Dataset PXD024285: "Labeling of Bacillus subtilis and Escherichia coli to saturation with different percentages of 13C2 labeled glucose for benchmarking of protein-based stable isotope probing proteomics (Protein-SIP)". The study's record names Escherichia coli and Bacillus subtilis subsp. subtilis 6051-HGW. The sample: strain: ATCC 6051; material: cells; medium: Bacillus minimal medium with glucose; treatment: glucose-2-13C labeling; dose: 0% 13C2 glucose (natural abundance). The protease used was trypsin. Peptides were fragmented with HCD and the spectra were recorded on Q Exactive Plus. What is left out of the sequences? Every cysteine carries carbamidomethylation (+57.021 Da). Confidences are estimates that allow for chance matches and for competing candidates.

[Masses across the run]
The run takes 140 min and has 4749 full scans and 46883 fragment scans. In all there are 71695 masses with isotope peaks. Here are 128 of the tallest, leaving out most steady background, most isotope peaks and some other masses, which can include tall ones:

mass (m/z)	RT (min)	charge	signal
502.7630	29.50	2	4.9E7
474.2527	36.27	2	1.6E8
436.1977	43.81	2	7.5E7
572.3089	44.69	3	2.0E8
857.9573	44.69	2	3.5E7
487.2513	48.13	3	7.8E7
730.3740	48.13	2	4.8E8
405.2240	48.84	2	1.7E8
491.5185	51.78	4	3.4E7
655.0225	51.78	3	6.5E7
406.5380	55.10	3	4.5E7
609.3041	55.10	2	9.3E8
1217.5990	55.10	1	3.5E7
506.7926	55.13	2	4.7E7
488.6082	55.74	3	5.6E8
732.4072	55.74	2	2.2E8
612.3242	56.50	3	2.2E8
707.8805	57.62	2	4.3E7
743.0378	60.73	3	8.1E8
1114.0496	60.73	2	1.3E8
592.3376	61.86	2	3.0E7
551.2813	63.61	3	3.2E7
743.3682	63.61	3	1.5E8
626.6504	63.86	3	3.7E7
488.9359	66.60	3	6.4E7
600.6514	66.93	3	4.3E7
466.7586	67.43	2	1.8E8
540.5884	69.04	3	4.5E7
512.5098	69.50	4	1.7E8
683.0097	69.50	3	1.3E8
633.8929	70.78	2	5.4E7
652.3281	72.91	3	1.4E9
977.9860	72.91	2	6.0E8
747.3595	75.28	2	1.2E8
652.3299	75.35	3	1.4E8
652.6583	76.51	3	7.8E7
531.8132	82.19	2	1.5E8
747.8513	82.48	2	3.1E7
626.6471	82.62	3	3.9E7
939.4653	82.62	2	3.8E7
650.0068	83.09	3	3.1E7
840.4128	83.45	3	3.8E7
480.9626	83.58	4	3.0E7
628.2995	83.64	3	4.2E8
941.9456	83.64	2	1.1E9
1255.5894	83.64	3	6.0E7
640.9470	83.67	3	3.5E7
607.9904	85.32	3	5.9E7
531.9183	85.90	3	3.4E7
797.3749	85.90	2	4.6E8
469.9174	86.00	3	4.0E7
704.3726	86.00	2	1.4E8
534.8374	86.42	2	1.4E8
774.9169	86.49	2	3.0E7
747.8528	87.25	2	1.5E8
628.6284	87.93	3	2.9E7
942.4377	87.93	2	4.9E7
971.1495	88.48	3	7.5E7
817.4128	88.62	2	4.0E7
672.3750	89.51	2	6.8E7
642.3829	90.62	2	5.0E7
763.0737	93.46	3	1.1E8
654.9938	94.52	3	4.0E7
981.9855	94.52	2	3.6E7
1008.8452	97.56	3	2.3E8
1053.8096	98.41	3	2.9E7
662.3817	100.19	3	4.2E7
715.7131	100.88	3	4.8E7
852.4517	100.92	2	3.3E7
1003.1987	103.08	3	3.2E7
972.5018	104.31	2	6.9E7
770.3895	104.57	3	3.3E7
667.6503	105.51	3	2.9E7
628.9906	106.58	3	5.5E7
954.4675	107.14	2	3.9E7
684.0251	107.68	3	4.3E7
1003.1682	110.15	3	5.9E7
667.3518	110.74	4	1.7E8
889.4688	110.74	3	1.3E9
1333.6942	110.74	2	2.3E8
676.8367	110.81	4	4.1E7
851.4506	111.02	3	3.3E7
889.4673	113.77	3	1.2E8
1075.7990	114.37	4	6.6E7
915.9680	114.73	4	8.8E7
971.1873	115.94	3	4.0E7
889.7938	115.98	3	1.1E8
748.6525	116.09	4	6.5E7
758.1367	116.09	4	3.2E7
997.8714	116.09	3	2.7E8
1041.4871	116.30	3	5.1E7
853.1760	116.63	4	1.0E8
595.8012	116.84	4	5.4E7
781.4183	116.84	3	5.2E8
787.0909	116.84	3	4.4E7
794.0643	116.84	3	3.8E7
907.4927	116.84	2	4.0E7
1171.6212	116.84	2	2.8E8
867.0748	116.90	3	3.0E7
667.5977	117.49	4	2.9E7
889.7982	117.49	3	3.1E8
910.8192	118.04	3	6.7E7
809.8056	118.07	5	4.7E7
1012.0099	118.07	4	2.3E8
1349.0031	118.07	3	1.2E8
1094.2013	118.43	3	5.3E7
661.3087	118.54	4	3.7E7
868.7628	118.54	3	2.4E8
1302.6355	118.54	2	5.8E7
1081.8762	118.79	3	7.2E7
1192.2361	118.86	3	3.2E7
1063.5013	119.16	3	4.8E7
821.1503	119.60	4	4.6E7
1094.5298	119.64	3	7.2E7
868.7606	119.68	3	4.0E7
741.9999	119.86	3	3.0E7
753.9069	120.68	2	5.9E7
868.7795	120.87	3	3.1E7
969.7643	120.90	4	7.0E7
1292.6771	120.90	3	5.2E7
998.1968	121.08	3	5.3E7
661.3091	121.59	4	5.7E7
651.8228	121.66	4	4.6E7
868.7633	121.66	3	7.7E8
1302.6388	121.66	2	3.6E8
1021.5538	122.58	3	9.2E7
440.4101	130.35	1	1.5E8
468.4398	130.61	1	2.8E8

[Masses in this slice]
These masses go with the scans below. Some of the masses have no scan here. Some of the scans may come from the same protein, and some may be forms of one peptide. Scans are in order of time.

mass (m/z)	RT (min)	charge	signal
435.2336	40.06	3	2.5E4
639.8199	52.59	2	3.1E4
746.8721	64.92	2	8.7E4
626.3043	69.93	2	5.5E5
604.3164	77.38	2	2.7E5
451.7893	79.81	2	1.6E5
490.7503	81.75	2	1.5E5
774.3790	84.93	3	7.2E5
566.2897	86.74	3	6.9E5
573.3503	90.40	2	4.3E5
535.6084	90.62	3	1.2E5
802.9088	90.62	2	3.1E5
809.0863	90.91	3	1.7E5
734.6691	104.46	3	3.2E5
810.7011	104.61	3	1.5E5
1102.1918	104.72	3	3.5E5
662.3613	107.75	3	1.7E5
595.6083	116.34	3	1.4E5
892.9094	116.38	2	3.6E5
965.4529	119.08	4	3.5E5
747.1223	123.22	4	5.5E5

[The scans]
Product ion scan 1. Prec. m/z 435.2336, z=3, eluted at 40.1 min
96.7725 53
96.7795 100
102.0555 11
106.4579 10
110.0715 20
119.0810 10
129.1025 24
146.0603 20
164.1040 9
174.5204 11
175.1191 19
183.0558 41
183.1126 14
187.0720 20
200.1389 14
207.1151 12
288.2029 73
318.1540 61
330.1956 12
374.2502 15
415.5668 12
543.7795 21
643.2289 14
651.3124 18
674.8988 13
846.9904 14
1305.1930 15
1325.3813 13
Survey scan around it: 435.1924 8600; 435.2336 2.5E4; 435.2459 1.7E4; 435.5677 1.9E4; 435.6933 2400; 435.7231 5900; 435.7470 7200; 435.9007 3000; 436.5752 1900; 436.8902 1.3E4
Best match: no reliable match

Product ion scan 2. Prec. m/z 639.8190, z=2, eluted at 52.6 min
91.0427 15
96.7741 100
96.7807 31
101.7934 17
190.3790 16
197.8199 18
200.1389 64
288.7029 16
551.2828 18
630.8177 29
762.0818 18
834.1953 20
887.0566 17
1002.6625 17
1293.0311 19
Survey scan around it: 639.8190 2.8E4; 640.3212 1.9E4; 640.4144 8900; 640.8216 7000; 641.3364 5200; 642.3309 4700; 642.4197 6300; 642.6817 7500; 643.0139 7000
Best match: QVQSAVDEFQK (60%); or something unlisted (40%)
Protein: Uncharacterized protein YphF (yphF, P39911), if the peptide is right
Matched peaks: y4 551.28, a2 200.14, prec-H2O++ 630.82

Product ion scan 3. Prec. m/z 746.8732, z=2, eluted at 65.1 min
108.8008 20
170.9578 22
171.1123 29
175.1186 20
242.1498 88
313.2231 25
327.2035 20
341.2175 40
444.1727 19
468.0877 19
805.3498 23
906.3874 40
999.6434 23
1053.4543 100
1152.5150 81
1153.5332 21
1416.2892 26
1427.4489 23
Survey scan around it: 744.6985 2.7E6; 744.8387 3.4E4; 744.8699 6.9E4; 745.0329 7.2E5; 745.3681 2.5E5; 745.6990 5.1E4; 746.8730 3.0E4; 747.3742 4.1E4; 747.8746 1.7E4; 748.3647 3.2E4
Best match: IGAVVFTDNEASNR (99%)
Protein: Uncharacterized N-acetyltransferase YoaA (yoaA, O34569)
Matched peaks: y1 175.12, y7 805.35, y8 906.39, y9 1053.45, y10 1152.52, b2 171.11, b3 242.15, b4 341.22, a4 313.22, int(GAVV) 327.20

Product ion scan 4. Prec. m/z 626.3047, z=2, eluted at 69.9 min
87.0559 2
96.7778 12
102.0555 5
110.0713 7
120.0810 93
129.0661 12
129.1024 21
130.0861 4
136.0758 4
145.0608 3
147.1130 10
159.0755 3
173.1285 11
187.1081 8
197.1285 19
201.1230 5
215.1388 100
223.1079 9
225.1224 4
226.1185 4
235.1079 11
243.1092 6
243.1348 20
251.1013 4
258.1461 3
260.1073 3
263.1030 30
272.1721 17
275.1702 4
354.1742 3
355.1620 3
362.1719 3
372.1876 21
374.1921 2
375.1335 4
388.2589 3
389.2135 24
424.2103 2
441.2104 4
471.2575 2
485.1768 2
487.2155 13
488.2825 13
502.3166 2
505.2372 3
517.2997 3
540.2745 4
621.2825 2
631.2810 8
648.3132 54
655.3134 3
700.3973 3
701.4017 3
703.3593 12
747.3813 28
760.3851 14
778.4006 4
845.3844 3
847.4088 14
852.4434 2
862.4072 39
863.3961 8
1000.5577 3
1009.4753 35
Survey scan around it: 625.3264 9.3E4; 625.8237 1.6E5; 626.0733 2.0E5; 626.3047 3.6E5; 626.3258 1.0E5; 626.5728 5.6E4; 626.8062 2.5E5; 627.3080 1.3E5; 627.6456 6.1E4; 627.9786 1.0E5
Best match: EIFDVCVNQK (99%)
Protein: Succinate dehydrogenase flavoprotein subunit (sdhA, P08065)
Matched peaks: y1 147.11, y2 275.17, y3 389.21, y4 488.28, y5 648.31, y6 747.38, y6++ 374.19, y7 862.41, y8 1009.48, b2 243.13, b7 863.40, y1-H2O 129.10, y1-NH3 130.09, y2-NH3 258.15, y4-NH3 471.26, y5-NH3 631.28, b2-H2O 225.12, b3-H2O 372.19, b4-H2O 487.22, b7-H2O 845.38, a1 102.06, a2 215.14, int(FD-CO) 235.11, int(NQ) 243.11, int(VC) 260.11, int(FD) 263.10, int(FDV) 362.17, int(DVC) 375.13, imm N 87.06, imm F 120.08

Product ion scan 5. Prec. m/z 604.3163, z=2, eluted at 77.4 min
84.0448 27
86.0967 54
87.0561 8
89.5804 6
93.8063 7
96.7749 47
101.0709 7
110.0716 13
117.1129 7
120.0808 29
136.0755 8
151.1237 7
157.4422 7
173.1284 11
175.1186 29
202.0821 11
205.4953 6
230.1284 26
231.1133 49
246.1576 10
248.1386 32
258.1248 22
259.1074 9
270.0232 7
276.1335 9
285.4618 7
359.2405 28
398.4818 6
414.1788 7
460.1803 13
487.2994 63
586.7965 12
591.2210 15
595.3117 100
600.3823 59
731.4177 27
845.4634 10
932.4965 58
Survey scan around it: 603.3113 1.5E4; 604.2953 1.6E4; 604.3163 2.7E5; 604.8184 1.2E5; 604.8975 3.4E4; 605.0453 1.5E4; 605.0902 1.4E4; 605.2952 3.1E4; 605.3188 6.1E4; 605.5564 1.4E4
Best match: QFSNMLQLAR (99%)
Protein: Succinate dehydrogenase flavoprotein subunit (sdhA, P08065)
Matched peaks: y1 175.12, y2 246.16, y3 359.24, y4 487.30, y5 600.38, y6 731.42, y7 845.46, y8 932.50, b2 276.13, b2-H2O 258.12, b2-NH3 259.11, b4-NH3 460.18, b5-NH3 591.22, a1 101.07, a2 248.14, prec-H2O++ 595.31, int(SN) 202.08, imm Q-NH3 84.04, imm L/I 86.10, imm N 87.06, imm F 120.08

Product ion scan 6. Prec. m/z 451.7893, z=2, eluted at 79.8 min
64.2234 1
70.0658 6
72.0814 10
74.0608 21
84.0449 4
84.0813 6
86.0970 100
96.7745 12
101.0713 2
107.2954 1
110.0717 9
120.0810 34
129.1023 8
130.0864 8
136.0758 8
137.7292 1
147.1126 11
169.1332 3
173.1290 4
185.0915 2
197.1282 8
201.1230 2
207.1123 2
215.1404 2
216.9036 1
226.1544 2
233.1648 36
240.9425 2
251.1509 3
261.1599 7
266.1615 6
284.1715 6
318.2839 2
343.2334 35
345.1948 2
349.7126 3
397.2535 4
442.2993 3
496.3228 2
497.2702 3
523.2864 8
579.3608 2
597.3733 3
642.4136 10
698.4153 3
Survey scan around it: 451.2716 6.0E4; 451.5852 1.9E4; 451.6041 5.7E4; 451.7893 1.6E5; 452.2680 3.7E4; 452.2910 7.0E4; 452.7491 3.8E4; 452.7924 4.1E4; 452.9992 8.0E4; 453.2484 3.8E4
Best match: LFSIVPVK (35%); or something unlisted (65%)
Protein: Succinate dehydrogenase flavoprotein subunit (sdhA, P08065), if the peptide is right
Matched peaks: y1 147.11, y3 343.23, y4 442.30, y6 642.41, b2 261.16, y1-H2O 129.10, y1-NH3 130.09, a2 233.16, int(VP-CO) 169.13, int(SI-CO) 173.13, int(VP) 197.13, int(SI) 201.12, imm P 70.07, imm V 72.08, imm K-NH3 84.08, imm L/I 86.10, imm F 120.08

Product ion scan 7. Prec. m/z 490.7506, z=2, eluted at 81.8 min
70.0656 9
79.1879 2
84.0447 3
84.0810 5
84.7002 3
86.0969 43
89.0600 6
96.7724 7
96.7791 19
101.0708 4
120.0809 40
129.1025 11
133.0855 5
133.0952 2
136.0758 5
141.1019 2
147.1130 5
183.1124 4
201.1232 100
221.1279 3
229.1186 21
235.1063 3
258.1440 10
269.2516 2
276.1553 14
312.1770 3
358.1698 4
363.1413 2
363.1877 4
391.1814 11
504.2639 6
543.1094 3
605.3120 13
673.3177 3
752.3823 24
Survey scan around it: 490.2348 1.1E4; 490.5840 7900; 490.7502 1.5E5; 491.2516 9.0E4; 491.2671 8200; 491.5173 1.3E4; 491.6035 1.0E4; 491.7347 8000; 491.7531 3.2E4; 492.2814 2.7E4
Best match: DLFTLDEK (98%)
Protein: Uncharacterized protein YphF (yphF, P39911)
Matched peaks: y1 147.11, y2 276.16, y3 391.18, y4 504.26, y5 605.31, y6 752.38, b2 229.12, y1-H2O 129.10, y2-H2O 258.14, a2 201.12, imm E-H2O 84.04, imm K-NH3 84.08, imm L/I 86.10, imm F 120.08

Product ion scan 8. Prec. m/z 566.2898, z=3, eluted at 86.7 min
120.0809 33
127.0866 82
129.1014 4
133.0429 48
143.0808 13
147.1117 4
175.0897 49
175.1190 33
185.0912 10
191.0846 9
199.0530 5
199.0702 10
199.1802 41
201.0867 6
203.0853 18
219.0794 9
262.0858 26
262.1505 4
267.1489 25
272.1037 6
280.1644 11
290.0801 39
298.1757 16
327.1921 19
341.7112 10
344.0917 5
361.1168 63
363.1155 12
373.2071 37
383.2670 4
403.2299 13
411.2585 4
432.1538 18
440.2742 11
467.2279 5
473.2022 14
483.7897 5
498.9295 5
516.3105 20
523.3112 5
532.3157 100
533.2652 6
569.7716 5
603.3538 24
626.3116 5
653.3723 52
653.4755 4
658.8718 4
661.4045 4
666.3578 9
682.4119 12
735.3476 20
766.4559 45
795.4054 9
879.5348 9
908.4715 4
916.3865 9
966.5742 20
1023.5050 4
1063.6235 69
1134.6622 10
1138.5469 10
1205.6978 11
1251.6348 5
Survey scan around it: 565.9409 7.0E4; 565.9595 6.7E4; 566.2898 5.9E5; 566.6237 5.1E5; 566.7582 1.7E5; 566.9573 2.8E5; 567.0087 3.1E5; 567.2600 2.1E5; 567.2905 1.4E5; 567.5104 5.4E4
Best match: AMCEAAPSIIHLLDR (99%)
Protein: Succinate dehydrogenase flavoprotein subunit (sdhA, P08065)
Matched peaks: y1 175.12, y3 403.23, y4 516.31, y5 653.37, y5++ 327.19, y6 766.46, y7 879.53, y7++ 440.27, y8 966.57, y8++ 483.79, y9 1063.62, y9++ 532.32, y10 1134.66, y11 1205.70, y11++ 603.35, y13+++ 498.93, b2 203.09, b3 363.12, y9-H2O++ 523.31, y12-H2O++ 658.87, a2 175.09, int(AA) 143.08, int(PS) 185.09, int(EA) 201.09, int(CE-CO) 262.09, int(PSI-H2O) 280.16, int(CE) 290.08, int(PSI) 298.18, int(CEA) 361.12, int(PSII) 411.26, int(CEAA) 432.15, int(PSIIHL) 661.40, imm C(cam) 133.04

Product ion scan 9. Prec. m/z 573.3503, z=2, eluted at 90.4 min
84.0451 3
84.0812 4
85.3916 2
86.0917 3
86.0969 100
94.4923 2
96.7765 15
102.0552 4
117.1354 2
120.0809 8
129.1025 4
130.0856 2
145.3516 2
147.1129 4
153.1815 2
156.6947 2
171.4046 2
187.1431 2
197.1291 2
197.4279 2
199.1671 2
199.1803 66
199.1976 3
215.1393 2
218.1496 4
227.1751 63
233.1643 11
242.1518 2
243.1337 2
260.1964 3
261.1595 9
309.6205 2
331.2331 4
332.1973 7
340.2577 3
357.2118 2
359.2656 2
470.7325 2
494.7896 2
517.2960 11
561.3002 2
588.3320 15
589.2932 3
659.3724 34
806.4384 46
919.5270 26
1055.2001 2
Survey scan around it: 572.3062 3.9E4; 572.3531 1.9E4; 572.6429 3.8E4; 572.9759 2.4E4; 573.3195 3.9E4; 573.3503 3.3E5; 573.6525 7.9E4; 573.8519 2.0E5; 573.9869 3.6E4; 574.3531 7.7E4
Best match: LLIFAAGELAK (99%)
Protein: Urease subunit gamma (ureA, P75030)
Matched peaks: y1 147.11, y2 218.15, y3 331.23, y5 517.30, y6 588.33, y7 659.37, y8 806.44, y9 919.53, b2 227.18, b3 340.26, y1-H2O 129.10, y1-NH3 130.09, a2 199.18, int(EL-CO) 215.14, int(IF-CO) 233.16, int(EL) 243.13, int(IF) 261.16, int(IFA) 332.20, imm E-H2O 84.05, imm K-NH3 84.08, imm L/I 86.10, imm E 102.06, imm F 120.08

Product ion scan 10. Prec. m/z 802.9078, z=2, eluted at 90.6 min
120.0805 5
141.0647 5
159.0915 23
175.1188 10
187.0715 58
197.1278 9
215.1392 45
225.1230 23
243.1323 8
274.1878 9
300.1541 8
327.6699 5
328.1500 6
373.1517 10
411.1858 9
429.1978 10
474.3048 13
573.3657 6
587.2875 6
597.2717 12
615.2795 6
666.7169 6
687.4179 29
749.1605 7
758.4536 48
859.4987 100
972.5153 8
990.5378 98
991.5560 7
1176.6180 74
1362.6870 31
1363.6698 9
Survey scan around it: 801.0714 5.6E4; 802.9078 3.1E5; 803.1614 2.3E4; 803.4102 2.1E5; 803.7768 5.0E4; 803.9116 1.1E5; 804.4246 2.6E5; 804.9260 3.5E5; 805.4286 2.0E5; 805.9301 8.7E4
Best match: ELGEWMTANVTVVR (99%)
Protein: Succinate dehydrogenase flavoprotein subunit (sdhA, P08065)
Matched peaks: y1 175.12, y2 274.19, y4 474.30, y5 573.37, y6 687.42, y7 758.45, y8 859.50, y9 990.54, y10 1176.62, y12 1362.69, b2 243.13, b3 300.15, b4 429.20, b5 615.28, y9-H2O 972.52, b2-H2O 225.12, b4-H2O 411.19, b5-H2O 597.27, a2 215.14, int(GE) 187.07, int(GEW) 373.15, imm W 159.09

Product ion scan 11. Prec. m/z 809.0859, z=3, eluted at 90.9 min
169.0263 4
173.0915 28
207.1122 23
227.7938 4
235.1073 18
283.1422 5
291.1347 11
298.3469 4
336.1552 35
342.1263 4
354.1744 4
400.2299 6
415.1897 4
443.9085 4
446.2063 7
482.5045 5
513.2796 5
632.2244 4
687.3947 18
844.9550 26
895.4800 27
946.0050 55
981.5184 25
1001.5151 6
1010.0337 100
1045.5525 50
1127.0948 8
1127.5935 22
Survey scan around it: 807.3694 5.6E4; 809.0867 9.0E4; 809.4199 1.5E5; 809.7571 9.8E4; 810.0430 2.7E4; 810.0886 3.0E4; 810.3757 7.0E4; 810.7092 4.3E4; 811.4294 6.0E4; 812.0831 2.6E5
Best match: TAYAGATTGQQLLYALDEQVRR (90%)
Protein: Succinate dehydrogenase flavoprotein subunit (sdhA, P08065)
Matched peaks: y5 687.39, y14++ 844.96, y15++ 895.48, y16++ 946.01, y17++ 981.52, y18++ 1010.03, y19++ 1045.55, y20++ 1127.09, b2 173.09, b3 336.16, y18-NH3++ 1001.52, b5-H2O 446.21, int(AY-CO) 207.11, int(AY) 235.11, int(EQVR) 513.28, y20++ isotope 1127.59

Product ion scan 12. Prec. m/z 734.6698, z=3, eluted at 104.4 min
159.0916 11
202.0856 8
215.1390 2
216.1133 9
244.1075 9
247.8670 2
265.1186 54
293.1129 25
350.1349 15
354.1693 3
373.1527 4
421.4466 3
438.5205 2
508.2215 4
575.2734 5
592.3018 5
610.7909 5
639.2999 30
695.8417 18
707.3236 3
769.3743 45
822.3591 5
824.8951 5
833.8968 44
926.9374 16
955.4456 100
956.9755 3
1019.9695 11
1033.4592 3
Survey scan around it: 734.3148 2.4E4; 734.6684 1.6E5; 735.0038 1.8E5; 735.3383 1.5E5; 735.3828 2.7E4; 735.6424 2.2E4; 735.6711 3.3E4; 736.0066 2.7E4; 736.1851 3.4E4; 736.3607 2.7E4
Best match: YEGWEFLGAVLDDDRTCR (99%)
Protein: Succinate dehydrogenase flavoprotein subunit (sdhA, P08065)
Matched peaks: y4 592.30, y5 707.32, y5++ 354.17, y6 822.36, y9++ 575.27, y10++ 610.79, y11++ 639.30, y12++ 695.84, y13++ 769.37, y14++ 833.90, y15++ 926.94, y16++ 955.45, y17++ 1019.97, b2 293.11, b3 350.13, y14-H2O++ 824.90, a2 265.12, int(GW-CO) 216.11, int(GW) 244.11, int(EGW) 373.15, imm W 159.09

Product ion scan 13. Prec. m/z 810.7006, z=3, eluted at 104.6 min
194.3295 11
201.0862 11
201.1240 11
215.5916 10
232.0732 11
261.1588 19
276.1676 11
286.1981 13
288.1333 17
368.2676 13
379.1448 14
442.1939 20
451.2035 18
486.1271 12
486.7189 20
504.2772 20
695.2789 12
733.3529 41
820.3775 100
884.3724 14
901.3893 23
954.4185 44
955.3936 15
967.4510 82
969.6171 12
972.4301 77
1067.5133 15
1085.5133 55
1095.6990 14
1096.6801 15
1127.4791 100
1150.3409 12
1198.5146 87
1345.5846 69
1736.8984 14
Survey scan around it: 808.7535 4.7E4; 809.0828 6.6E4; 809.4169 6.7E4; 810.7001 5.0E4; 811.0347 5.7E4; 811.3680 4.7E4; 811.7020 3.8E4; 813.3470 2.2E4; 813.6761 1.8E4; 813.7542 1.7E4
Best match: QITDQDAEAIFACFSNDEVTR (99%)
Protein: Uncharacterized N-acetyltransferase YoaA (yoaA, O34569)
Matched peaks: y2 276.17, y4 504.28, y6 733.35, y7 820.38, y8 967.45, y9 1127.48, y10 1198.51, y11 1345.58, b8 901.39, b9 972.43, b10 1085.51, b8-NH3 884.37, b9-H2O 954.42, b9-NH3 955.39, b10-H2O 1067.51, int(AE) 201.09, int(VT) 201.12, int(AC) 232.07, int(IF) 261.16, int(FAC) 379.14

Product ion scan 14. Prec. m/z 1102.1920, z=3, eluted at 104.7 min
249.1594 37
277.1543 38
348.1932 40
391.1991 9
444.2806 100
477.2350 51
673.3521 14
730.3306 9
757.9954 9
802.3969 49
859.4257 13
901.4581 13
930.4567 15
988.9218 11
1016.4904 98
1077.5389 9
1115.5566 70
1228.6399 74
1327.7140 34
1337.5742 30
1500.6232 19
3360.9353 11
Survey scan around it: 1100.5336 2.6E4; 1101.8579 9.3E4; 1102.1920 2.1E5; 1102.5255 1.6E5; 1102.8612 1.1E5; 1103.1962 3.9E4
Best match: YIAEPPSTAFESGGDYQYVLVDVENDPTVK via the M+1 peak (90%)
Protein: Uncharacterized protein YphF (yphF, P39911)
Matched peaks: y4 444.28, y6 673.35, y7 802.40, y8 901.46, y9 1016.49, y10 1115.56, y11 1228.64, y12 1327.71, b2 277.15, b3 348.19, b4 477.24, b8 859.43, b9 930.46, b10 1077.54, a2 249.16, int(QYV) 391.20

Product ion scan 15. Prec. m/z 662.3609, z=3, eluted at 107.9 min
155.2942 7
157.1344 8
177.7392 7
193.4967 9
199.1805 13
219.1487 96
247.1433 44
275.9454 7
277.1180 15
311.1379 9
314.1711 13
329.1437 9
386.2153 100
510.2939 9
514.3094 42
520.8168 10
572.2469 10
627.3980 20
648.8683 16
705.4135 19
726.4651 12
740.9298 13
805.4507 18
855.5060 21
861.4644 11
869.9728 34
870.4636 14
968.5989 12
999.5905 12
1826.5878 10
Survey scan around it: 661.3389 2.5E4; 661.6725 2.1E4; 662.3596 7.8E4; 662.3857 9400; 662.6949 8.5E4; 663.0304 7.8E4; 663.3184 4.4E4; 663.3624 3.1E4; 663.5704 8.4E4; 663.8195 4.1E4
Best match: VFEEALEQAIEVLKPGGR (99%)
Protein: Ribosomal RNA small subunit methyltransferase H (rsmH, Q07876)
Matched peaks: y4 386.22, y5 514.31, y6 627.40, y7 726.47, y8 855.51, y9 968.60, y12++ 648.87, y13++ 705.41, y14++ 740.93, y15++ 805.45, y16++ 869.97, b2 247.14, y16-NH3++ 861.46, a2 219.15, int(FE) 277.12, int(EQA-H2O) 311.14, int(EAL) 314.17, int(EQA) 329.14

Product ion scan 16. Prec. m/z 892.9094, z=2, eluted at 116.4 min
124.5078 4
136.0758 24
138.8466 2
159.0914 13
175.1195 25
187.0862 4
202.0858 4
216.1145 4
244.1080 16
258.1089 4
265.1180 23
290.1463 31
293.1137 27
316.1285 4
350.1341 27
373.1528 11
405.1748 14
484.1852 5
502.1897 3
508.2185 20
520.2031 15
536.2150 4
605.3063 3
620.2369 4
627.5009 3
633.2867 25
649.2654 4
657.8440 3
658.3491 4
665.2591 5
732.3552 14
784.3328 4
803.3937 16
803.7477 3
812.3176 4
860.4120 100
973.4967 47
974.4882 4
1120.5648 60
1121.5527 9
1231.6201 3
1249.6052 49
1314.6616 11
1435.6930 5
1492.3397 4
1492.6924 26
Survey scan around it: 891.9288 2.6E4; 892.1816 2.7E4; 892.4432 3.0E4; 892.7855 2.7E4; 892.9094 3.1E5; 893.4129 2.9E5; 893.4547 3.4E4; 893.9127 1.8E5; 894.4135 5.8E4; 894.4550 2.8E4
Against scan 12, the neutral mass is about 417.18 Da lighter. The peaks in common include scan 12's b2 and b3. Shifted by that mass: scan 12's y4 to 175.12 (y1 here), y5 to 290.15 (y2 here), y6 to 405.17 (y3 here).
Best match: YEGWEFLGAVLDDDR (99%)
Protein: Succinate dehydrogenase flavoprotein subunit (sdhA, P08065)
Matched peaks: y1 175.12, y2 290.15, y3 405.17, y4 520.20, y5 633.29, y6 732.36, y7 803.39, y8 860.41, y9 973.50, y10 1120.56, y11 1249.61, y12 1435.69, y13 1492.69, b2 293.11, b3 350.13, b4 536.22, b5 665.26, b6 812.32, y4-H2O 502.19, a2 265.12, a4 508.22, a6 784.33, int(GW-CO) 216.11, int(GW) 244.11, int(WE) 316.13, int(EGW) 373.15, imm Y 136.08, imm W 159.09

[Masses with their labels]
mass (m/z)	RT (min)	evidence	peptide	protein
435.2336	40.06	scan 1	unlabelled	-
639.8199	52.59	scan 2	QVQSAVDEFQK (uncertain)	yphF, if the peptide is right
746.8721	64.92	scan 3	IGAVVFTDNEASNR	yoaA
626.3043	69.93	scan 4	EIFDVCVNQK	sdhA
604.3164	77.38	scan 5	QFSNMLQLAR	sdhA
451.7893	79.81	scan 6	LFSIVPVK (only a guess)	sdhA, if the peptide is right
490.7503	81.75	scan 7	DLFTLDEK	yphF
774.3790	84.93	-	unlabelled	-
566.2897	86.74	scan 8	AMCEAAPSIIHLLDR	sdhA
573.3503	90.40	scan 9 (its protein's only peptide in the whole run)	LLIFAAGELAK	ureA (rests on one peptide)
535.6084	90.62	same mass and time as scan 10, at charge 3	ELGEWMTANVTVVR	sdhA
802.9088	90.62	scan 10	ELGEWMTANVTVVR	sdhA
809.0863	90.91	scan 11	TAYAGATTGQQLLYALDEQVRR	sdhA
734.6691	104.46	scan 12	YEGWEFLGAVLDDDRTCR	sdhA
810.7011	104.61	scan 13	QITDQDAEAIFACFSNDEVTR	yoaA
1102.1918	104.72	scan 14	YIAEPPSTAFESGGDYQYVLVDVENDPTVK via the M+1 peak	yphF
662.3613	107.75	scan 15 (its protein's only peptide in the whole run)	VFEEALEQAIEVLKPGGR	rsmH (rests on one peptide)
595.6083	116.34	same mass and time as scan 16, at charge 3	YEGWEFLGAVLDDDR	sdhA
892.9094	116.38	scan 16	YEGWEFLGAVLDDDR	sdhA
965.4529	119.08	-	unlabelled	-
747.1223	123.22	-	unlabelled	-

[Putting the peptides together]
- Scans 3 and 13: 2 peptides of Uncharacterized N-acetyltransferase YoaA (yoaA, O34569). These scans cover residues 14-34 and 128-141 of its 177 residues.
- Scans 4, 5, 8, 10, 11, 12 and 16: 7 peptides of Succinate dehydrogenase flavoprotein subunit (sdhA, P08065). These scans cover residues 84-98, 124-145, 155-172, 291-300, 454-467 and 507-516 of its 586 residues. Scan 6 may belong here too.
- Scans 7 and 14: 2 peptides of Uncharacterized protein YphF (yphF, P39911). These scans cover residues 82-111 and 147-154 of its 244 residues. Scan 2 may belong here too.